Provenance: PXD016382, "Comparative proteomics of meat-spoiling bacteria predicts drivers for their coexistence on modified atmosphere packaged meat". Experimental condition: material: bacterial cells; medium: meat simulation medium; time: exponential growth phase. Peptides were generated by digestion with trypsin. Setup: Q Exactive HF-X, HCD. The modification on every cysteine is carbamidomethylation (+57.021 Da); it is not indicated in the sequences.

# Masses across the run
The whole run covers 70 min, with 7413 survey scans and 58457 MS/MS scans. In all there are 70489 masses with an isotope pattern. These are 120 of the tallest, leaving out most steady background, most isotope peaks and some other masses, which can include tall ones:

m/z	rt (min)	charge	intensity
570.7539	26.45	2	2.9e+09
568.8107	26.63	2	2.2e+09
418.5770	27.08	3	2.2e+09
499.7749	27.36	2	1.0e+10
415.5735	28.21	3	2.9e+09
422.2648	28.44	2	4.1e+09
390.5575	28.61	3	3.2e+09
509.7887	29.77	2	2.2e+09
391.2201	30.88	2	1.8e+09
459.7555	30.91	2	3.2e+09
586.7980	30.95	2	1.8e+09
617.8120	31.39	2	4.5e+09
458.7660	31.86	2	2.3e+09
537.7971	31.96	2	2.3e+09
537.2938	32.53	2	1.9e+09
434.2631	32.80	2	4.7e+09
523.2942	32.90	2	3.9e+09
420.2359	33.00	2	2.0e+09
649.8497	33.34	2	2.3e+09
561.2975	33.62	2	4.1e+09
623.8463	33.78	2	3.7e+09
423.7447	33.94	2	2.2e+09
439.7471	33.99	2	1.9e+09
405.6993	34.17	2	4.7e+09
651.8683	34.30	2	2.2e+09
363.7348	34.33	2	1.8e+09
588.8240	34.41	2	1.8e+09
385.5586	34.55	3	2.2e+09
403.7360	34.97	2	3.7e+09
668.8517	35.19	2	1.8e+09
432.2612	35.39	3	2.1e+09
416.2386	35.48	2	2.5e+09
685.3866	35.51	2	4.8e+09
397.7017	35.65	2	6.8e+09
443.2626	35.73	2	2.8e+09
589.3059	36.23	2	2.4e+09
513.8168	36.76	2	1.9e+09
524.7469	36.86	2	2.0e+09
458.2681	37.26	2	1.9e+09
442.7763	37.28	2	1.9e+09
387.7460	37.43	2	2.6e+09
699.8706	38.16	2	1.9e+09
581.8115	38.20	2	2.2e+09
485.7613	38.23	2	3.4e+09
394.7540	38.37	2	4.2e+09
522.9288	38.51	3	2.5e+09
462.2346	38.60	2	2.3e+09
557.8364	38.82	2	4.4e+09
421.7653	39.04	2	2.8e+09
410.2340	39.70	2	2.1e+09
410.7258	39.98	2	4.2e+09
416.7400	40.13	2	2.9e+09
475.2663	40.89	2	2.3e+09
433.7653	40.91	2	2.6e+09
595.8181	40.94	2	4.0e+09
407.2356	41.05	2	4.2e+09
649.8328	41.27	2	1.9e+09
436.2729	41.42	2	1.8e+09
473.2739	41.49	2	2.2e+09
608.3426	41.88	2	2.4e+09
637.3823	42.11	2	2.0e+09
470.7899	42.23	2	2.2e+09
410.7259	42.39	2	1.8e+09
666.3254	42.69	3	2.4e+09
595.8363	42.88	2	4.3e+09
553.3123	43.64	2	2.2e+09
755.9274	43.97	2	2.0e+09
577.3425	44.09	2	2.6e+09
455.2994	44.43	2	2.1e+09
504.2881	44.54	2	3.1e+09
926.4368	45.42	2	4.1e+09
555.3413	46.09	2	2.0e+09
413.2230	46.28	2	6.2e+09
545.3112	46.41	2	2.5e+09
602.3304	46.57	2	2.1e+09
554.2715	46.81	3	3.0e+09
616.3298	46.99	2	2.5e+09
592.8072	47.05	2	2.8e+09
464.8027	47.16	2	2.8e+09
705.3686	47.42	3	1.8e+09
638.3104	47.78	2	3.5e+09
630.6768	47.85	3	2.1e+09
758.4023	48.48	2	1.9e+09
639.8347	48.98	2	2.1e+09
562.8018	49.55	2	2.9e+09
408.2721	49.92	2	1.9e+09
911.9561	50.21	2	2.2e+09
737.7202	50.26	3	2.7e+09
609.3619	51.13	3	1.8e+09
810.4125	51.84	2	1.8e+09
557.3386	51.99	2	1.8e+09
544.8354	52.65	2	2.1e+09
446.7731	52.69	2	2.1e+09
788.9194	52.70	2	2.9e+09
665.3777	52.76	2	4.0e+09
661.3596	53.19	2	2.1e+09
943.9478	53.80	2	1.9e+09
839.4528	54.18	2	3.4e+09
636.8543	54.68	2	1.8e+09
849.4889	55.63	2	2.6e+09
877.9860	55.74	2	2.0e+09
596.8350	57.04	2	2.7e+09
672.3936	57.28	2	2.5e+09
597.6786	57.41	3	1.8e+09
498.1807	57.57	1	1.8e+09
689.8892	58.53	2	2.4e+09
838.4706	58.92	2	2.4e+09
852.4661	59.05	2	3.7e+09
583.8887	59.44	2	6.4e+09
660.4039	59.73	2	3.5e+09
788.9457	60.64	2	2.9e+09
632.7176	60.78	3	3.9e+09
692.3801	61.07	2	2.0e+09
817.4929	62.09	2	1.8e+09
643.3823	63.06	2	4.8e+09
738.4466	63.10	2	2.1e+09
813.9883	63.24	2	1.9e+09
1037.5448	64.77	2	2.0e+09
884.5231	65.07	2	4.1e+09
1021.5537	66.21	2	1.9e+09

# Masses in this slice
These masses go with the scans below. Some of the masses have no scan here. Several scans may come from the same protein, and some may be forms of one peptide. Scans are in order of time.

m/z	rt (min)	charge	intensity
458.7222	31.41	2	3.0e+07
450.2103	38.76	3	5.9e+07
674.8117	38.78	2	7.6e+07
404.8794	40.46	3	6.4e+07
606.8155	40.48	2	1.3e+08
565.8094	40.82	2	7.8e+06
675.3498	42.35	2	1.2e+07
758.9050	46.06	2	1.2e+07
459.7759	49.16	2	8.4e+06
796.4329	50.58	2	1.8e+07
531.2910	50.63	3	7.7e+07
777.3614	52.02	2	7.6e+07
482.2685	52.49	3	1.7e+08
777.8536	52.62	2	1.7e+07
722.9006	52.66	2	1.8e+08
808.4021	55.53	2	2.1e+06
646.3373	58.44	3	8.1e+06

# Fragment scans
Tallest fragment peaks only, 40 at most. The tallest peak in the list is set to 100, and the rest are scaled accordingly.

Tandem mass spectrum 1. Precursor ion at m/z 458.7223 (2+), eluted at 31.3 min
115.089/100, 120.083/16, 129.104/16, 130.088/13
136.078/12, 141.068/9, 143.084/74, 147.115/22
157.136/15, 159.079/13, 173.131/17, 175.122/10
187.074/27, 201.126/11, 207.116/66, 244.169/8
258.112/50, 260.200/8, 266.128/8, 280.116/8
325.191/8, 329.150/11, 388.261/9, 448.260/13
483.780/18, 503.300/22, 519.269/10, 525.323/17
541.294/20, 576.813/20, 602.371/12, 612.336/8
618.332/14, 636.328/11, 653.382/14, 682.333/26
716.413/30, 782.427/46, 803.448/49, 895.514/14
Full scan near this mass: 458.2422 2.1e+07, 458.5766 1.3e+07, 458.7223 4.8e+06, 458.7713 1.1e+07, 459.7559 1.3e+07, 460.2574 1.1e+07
Plausible peptides:
- SFYM[Oxidation]QPK (confidence 65%)
Source protein: Asparagine--tRNA ligase (asnC, A0A1D2K913), if the peptide is right
Peak annotations: 120.08 is imm(F) | 130.09 is y1-NH3 | 136.08 is imm(Y) | 147.12 is y1 | 207.12 is a2 | 244.17 is y2 | 519.27 is y4 | 682.33 is y5

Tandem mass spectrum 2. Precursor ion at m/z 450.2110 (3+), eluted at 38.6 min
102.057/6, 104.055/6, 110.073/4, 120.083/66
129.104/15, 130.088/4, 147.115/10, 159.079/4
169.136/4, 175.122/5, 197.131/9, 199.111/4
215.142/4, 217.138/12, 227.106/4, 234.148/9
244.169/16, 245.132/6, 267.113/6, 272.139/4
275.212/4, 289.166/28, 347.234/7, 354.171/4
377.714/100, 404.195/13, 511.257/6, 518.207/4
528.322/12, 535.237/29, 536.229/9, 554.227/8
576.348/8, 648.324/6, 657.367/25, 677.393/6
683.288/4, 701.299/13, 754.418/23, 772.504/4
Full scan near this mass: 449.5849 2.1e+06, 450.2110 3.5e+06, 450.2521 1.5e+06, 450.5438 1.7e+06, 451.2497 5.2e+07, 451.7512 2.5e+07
Plausible peptides:
- EHGTEFLMDNR (confidence 99%)
Source protein: Asparagine--tRNA ligase (asnC, A0A1D2K913)
Peak annotations: 102.06 is a1 | 104.06 is imm(M) | 110.07 is imm(H) | 120.08 is imm(F) | 175.12 is y1 | 267.11 is b2 | 272.14 is y2-NH3 | 289.17 is y2 | 404.20 is y3 | 518.21 is y4-NH3 | 535.24 is y4 | 554.23 is b5 | 648.32 is y5 | 683.29 is b6-H2O | 701.30 is b6

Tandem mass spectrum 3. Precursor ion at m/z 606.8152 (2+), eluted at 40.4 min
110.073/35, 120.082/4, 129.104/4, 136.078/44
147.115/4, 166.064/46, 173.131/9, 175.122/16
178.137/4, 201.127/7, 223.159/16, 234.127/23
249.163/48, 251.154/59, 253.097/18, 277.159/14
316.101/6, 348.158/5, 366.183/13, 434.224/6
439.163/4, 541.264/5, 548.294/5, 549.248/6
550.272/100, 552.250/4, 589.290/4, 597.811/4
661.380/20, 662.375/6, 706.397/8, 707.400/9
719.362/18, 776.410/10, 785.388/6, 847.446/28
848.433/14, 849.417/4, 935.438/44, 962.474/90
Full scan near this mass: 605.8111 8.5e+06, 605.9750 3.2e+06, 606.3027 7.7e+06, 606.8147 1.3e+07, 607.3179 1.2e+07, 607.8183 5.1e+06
Plausible peptides:
- IHDADLMLER (confidence 99%)
Source protein: Asparagine--tRNA ligase (asnC, A0A1D2K913)
Peak annotations: 110.07 is imm(H) | 175.12 is y1 | 223.16 is a2 | 251.15 is b2 | 253.10 is int(HD) | 366.18 is b3 | 439.16 is int(HDAD) | 541.26 is y9-H2O++ | 548.29 is y4 | 550.27 is y9++ | 552.25 is b5 | 597.81 is precursor-H2O++ | 661.38 is y5 | 776.41 is y6 | 847.45 is y7 | 962.47 is y8

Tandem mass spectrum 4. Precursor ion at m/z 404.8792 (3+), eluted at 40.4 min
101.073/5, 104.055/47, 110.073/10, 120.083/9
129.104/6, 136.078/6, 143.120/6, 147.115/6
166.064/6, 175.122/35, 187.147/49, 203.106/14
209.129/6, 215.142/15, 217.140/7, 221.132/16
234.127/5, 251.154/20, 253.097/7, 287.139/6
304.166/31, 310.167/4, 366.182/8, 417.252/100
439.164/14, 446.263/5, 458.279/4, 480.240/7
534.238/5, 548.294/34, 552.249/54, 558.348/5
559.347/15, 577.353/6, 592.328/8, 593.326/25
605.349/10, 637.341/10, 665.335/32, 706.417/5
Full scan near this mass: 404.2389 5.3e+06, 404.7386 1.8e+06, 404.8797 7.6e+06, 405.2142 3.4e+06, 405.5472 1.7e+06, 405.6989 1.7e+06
The same neutral mass as scan 3, in a different charge state and at about the same time. Recurring here: that scan's b2, b3, b5, y1 and y4.
Plausible peptides:
- IHDADLMLER (confidence 99%)
Source protein: Asparagine--tRNA ligase (asnC, A0A1D2K913)
Peak annotations: 104.06 is imm(M) | 110.07 is imm(H) | 175.12 is y1 | 209.13 is y3++ | 251.15 is b2 | 253.10 is int(HD) | 287.14 is y2-NH3 | 304.17 is y2 | 366.18 is b3 | 417.25 is y3 | 439.16 is int(HDAD) | 534.24 is b5-H2O | 548.29 is y4 | 552.25 is b5 | 637.34 is a6 | 665.34 is b6

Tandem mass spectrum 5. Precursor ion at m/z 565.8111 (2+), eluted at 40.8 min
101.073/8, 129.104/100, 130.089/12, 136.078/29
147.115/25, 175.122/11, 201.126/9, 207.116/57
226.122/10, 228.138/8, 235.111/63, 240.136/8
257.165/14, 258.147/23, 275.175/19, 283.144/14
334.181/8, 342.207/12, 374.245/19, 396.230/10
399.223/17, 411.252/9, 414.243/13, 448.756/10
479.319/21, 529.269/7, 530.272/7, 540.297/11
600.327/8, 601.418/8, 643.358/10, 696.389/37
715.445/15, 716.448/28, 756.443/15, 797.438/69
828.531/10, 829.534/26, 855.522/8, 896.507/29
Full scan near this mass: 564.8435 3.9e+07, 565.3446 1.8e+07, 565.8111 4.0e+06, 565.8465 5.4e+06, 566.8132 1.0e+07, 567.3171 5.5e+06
Plausible peptides:
- AYVTGVEHVR (confidence 99%)
Source protein: Asparagine--tRNA ligase (asnC, A0A1D2K913)
Peak annotations: 136.08 is imm(Y) | 175.12 is y1 | 201.13 is int(VT) | 207.12 is a2 | 235.11 is b2 | 240.14 is int(VTG-H2O) | 257.17 is y2-NH3 | 258.15 is int(VTG) | 334.18 is b3 | 399.22 is y7++ | 411.25 is y3 | 448.76 is y8++ | 540.30 is y4 | 696.39 is y6 | 797.44 is y7 | 896.51 is y8

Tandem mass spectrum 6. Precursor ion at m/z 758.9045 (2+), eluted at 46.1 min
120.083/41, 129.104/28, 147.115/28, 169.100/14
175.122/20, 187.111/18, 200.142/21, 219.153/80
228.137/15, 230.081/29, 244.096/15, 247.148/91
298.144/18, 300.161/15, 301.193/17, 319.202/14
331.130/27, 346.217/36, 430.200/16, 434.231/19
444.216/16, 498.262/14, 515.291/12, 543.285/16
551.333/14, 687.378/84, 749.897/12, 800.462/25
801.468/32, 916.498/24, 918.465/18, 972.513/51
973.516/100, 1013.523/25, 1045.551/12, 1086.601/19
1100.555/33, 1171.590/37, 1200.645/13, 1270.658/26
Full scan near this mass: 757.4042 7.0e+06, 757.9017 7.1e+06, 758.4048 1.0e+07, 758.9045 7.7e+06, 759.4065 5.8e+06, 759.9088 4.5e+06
Plausible peptides:
- FVVASGNQYYQLK (confidence 90%)
Source protein: Putative phosphatase (BTBSAS_10043, A0A2X0QWM1)
Peak annotations: 120.08 is imm(F) | 129.10 is y1-H2O | 147.12 is y1 | 219.15 is a2 | 247.15 is b2 | 346.22 is b3 | 551.33 is y4 | 749.90 is precursor-H2O++ | 1013.52 is y8 | 1100.56 is y9 | 1171.59 is y10 | 1270.66 is y11

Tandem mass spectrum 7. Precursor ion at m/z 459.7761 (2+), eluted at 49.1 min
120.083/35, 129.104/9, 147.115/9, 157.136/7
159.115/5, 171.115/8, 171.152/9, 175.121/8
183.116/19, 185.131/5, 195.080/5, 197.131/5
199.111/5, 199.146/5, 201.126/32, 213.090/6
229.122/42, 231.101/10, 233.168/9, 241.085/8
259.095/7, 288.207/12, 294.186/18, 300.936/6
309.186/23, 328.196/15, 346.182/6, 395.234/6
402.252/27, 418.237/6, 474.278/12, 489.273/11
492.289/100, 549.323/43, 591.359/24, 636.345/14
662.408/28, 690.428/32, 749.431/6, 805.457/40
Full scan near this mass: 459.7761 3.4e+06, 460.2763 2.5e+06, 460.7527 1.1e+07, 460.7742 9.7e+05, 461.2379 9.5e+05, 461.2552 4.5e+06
Plausible peptides:
- LDVVPTFK (confidence 99%)
Source protein: Putative phosphatase (BTBSAS_10043, A0A2X0QWM1)
Peak annotations: 120.08 is imm(F) | 129.10 is y1-H2O | 147.12 is y1 | 171.12 is int(PT-CO) | 171.15 is int(VV-CO) | 197.13 is int(VP) | 199.11 is int(PT) | 199.15 is int(VV) | 201.13 is a2 | 229.12 is b2 | 294.19 is y2 | 346.18 is int(PTF) | 395.23 is y3 | 474.28 is y4-H2O | 492.29 is y4 | 591.36 is y5 | 690.43 is y6 | 805.46 is y7

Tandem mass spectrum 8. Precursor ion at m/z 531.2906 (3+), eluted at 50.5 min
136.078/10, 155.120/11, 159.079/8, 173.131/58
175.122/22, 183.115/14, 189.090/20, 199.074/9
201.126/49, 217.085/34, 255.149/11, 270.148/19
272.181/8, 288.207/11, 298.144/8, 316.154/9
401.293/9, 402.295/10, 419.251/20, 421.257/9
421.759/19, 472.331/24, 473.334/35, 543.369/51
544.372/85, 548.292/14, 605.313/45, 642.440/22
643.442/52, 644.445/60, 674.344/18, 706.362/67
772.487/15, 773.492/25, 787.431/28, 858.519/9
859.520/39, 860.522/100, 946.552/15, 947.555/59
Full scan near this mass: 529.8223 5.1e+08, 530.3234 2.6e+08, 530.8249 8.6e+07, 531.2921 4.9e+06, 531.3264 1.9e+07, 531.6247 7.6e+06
Plausible peptides:
- DTSKLELVTGEFPR (confidence 99%)
Source protein: Asparagine--tRNA ligase (asnC, A0A1D2K913)
Peak annotations: 175.12 is y1 | 189.09 is a2 | 199.07 is b2-H2O | 217.09 is b2 | 255.15 is y2-NH3 | 548.29 is y4 | 605.31 is y5 | 674.34 is b6 | 706.36 is y6 | 787.43 is b7
Further peaks fit a co-eluting peptide: LSSEVAAILR, 2+, precursor 529.82. Ions: 201.13 is b2 | 288.21 is y2 | 401.29 is y3 | 472.33 is y4 | 543.37 is y5 | 642.44 is y6 | 858.52 is y8

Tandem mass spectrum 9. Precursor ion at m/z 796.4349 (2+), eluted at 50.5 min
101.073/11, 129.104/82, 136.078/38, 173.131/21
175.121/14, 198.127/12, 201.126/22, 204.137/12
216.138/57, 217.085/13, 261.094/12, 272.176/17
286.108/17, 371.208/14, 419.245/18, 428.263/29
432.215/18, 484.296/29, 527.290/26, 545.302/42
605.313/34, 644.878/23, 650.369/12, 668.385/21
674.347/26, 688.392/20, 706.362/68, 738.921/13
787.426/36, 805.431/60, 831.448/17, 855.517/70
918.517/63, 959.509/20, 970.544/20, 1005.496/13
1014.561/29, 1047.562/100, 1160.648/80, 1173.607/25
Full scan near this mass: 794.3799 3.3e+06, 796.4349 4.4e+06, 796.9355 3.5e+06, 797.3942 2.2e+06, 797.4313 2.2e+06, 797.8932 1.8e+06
The same neutral mass as scan 8, at another charge and at about the same time. The peaks in common include that scan's b2, b6, b7, y1, y5 and y6.
Plausible peptides:
- DTSKLELVTGEFPR (confidence 99%)
Source protein: Asparagine--tRNA ligase (asnC, A0A1D2K913)
Peak annotations: 173.13 is int(VT-CO) | 175.12 is y1 | 198.13 is int(SK-H2O) | 201.13 is int(VT) | 216.14 is int(SK) | 217.09 is b2 | 272.18 is y2 | 286.11 is b3-H2O | 419.25 is y3 | 432.22 is b4 | 527.29 is b5-H2O | 545.30 is b5 | 605.31 is y5 | 644.88 is y11++ | 674.35 is b6 | 688.39 is y12++ | 706.36 is y6 | 738.92 is y13++ | 787.43 is b7 | 805.43 is y7 | 918.52 is y8 | 1047.56 is y9 | 1160.65 is y10 | 1173.61 is b11

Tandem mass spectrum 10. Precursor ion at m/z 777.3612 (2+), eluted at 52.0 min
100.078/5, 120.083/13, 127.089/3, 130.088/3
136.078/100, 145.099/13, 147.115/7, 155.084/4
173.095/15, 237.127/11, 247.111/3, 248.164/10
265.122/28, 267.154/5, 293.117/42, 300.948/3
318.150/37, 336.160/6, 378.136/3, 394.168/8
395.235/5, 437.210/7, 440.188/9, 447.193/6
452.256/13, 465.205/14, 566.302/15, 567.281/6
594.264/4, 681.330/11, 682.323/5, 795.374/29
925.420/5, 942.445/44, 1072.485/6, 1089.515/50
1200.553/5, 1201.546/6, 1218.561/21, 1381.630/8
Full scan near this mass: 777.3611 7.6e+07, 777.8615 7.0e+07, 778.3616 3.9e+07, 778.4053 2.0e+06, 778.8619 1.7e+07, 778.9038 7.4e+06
Plausible peptides:
- ATYEFFNDNGFTK (confidence 99%)
Source protein: Asparagine--tRNA ligase (asnC, A0A1D2K913)
Peak annotations: 120.08 is imm(F) | 130.09 is y1-NH3 | 136.08 is imm(Y) | 145.10 is a2 | 147.12 is y1 | 155.08 is b2-H2O | 173.10 is b2 | 237.13 is int(TY-CO) | 247.11 is int(TY-H2O) | 248.16 is y2 | 265.12 is int(TY) | 293.12 is int(YE) | 318.15 is b3-H2O | 336.16 is b3 | 394.17 is int(TYE) | 395.24 is y3 | 437.21 is a4 | 440.19 is int(YEF) | 447.19 is b4-H2O | 452.26 is y4 | 465.21 is b4 | 566.30 is y5 | 594.26 is b5-H2O | 681.33 is y6 | 795.37 is y7 | 925.42 is y8-NH3 | 942.45 is y8 | 1072.49 is y9-NH3 | 1089.52 is y9 | 1200.55 is y10-H2O | 1218.56 is y10 | 1381.63 is y11

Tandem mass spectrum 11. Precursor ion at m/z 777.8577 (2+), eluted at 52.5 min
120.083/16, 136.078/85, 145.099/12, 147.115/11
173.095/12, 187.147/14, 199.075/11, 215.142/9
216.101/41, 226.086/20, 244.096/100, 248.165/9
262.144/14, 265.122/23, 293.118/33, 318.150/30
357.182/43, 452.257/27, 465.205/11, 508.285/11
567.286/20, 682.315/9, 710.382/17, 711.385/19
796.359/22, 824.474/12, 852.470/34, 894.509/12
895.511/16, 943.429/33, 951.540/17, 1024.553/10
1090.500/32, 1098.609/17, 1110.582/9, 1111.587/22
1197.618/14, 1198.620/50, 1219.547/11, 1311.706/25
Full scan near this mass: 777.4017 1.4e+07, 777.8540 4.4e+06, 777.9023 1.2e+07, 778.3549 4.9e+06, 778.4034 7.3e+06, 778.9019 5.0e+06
Relative to scan 10, this peptide measures about 0.99 Da heavier. The peaks in common include scan 10's b2, b4, y1, y2 and y4. Shifted by that mass: scan 10's y5 to 567.29, y6 to 682.32, y7 to 796.36, y8 to 943.43, y9 to 1090.50.
Plausible peptides:
- ATYEFFNDN[Deamidated]GFTK (confidence 99%)
Source protein: Asparagine--tRNA ligase (asnC, A0A1D2K913)
Peak annotations: 120.08 is imm(F) | 136.08 is imm(Y) | 145.10 is a2 | 147.12 is y1 | 173.10 is b2 | 248.17 is y2 | 318.15 is b3-H2O | 452.26 is y4 | 465.21 is b4 | 567.29 is y5 | 682.32 is y6 | 796.36 is y7 | 943.43 is y8 | 1090.50 is y9 | 1219.55 is y10

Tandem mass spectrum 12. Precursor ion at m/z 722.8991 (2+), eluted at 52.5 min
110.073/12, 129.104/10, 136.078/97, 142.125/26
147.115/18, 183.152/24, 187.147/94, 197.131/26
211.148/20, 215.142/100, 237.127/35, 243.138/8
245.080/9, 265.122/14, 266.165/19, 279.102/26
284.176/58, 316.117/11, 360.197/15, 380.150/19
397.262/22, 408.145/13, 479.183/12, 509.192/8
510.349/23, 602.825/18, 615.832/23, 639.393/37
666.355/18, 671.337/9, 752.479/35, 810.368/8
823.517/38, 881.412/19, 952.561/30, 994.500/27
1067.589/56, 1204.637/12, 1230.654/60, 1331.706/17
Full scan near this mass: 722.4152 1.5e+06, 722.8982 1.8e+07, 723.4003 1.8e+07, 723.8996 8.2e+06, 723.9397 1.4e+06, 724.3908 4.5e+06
Plausible peptides:
- ITYDEAIELLHK (confidence 99%)
Source protein: Asparagine--tRNA ligase (asnC, A0A1D2K913)
Peak annotations: 110.07 is imm(H) | 129.10 is y1-H2O | 136.08 is imm(Y) | 147.12 is y1 | 187.15 is a2 | 197.13 is b2-H2O | 215.14 is b2 | 237.13 is int(TY-CO) | 243.14 is int(IE) | 245.08 is int(DE) | 265.12 is int(TY) | 266.17 is y2-H2O | 279.10 is int(YD) | 284.18 is y2 | 316.12 is int(DEA) | 360.20 is b3-H2O | 380.15 is int(TYD) | 397.26 is y3 | 408.15 is int(YDE) | 479.18 is int(YDEA) | 510.35 is y4 | 615.83 is y10++ | 639.39 is y5 | 666.36 is y11++ | 752.48 is y6 | 823.52 is y7 | 952.56 is y8 | 1067.59 is y9 | 1230.65 is y10 | 1331.71 is y11

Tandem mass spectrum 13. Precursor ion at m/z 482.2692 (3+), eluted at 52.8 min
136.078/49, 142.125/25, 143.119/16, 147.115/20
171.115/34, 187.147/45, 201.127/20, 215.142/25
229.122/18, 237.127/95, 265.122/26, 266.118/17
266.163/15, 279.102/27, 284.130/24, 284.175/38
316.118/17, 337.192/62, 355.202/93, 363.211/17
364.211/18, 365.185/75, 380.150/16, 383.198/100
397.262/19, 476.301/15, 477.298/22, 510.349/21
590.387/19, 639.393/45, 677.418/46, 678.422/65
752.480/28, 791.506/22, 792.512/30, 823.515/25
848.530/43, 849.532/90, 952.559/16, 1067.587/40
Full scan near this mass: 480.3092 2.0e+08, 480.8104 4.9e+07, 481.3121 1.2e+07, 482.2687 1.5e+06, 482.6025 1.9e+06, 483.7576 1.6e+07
Same neutral mass as scan 12, at another charge and at about the same time. The peaks in common include scan 12's y2, y3, y4, y5, y6, y7, y8 and y9.
Plausible peptides:
- ITYDEAIELLHK (confidence 99%)
Source protein: Asparagine--tRNA ligase (asnC, A0A1D2K913)
Peak annotations: 136.08 is imm(Y) | 147.12 is y1 | 187.15 is a2 | 215.14 is b2 | 266.16 is y2-H2O | 284.18 is y2 | 316.12 is int(DEA) | 380.15 is int(TYD) | 397.26 is y3 | 510.35 is y4 | 639.39 is y5 | 752.48 is y6 | 823.52 is y7 | 952.56 is y8 | 1067.59 is y9

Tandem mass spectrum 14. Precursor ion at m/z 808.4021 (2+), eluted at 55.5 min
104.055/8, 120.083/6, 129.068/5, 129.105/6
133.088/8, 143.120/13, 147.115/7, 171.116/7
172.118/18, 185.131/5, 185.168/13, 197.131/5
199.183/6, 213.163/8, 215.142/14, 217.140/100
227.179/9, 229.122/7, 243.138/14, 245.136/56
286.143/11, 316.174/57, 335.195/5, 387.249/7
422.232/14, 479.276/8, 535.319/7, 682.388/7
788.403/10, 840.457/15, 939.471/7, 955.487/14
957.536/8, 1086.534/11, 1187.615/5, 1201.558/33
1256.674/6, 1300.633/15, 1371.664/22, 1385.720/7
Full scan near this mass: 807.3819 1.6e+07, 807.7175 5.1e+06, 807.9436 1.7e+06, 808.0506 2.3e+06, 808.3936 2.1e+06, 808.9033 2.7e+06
Plausible peptides:
- MIAVDMDGTFLSSTK (confidence 99%)
Source protein: Putative phosphatase (BTBSAS_10043, A0A2X0QWM1)
Peak annotations: 104.06 is imm(M) | 120.08 is imm(F) | 129.11 is y1-H2O | 143.12 is int(AV-CO) | 147.12 is y1 | 171.12 is int(AV) | 185.13 is int(IA) | 217.14 is a2 | 245.14 is b2 | 286.14 is int(AVD) | 316.17 is b3 | 335.20 is y3 | 422.23 is y4 | 535.32 is y5 | 682.39 is y6 | 840.46 is y8 | 955.49 is y9 | 1086.53 is y10 | 1201.56 is y11 | 1300.63 is y12 | 1371.66 is y13

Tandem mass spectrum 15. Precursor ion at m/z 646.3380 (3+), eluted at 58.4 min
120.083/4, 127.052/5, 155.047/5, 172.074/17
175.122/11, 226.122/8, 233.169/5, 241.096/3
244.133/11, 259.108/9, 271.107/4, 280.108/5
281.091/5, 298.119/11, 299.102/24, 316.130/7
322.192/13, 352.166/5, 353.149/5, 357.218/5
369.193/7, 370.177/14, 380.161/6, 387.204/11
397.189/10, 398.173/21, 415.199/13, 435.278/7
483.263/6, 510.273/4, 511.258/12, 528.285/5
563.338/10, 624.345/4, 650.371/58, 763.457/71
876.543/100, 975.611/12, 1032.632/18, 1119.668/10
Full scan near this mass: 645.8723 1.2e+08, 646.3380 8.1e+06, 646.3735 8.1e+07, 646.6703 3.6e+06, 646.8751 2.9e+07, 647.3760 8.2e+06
Plausible peptides:
- FLPELIEEAQQYYHR via the M+1 peak (confidence 35%)
Source protein: Putative phosphatase (BTBSAS_10043, A0A2X0QWM1), if the peptide is right
Peak annotations: 120.08 is imm(F) | 175.12 is y1 | 233.17 is a2

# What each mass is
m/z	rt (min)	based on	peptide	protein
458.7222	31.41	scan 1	SFYM[Oxidation]QPK (uncertain)	asnC, if the peptide is right
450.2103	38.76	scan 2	EHGTEFLMDNR	asnC
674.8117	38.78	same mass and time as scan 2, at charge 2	EHGTEFLMDNR	asnC
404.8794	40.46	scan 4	IHDADLMLER	asnC
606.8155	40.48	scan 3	IHDADLMLER	asnC
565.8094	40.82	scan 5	AYVTGVEHVR	asnC
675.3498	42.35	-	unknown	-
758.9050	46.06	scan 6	FVVASGNQYYQLK	Putative phosphatase (A0A2X0QWM1)
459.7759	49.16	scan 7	LDVVPTFK	Putative phosphatase (A0A2X0QWM1)
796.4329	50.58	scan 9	DTSKLELVTGEFPR	asnC
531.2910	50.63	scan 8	DTSKLELVTGEFPR	asnC
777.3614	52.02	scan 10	ATYEFFNDNGFTK	asnC
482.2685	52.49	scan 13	ITYDEAIELLHK	asnC
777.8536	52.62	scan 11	ATYEFFNDN[Deamidated]GFTK	asnC
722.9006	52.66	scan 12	ITYDEAIELLHK	asnC
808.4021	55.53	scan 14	MIAVDMDGTFLSSTK	Putative phosphatase (A0A2X0QWM1)
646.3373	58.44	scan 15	FLPELIEEAQQYYHR via the M+1 peak (only a guess)	Putative phosphatase (A0A2X0QWM1), if the peptide is right

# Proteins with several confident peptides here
- Scans 2, 3, 4, 5, 8, 9, 10, 11, 12 and 13: 6 peptides of Asparagine--tRNA ligase (asnC, A0A1D2K913). These scans cover residues 107-117, 139-151, 263-288, 361-370 and 407-416 of its 430 residues. Scan 1 may belong here too.
- Scans 6, 7 and 14: 3 peptides of Putative phosphatase (BTBSAS_10043, A0A2X0QWM1). These scans cover residues 4-18, 39-51 and 132-139 of its 265 residues. Scan 15 may belong here too.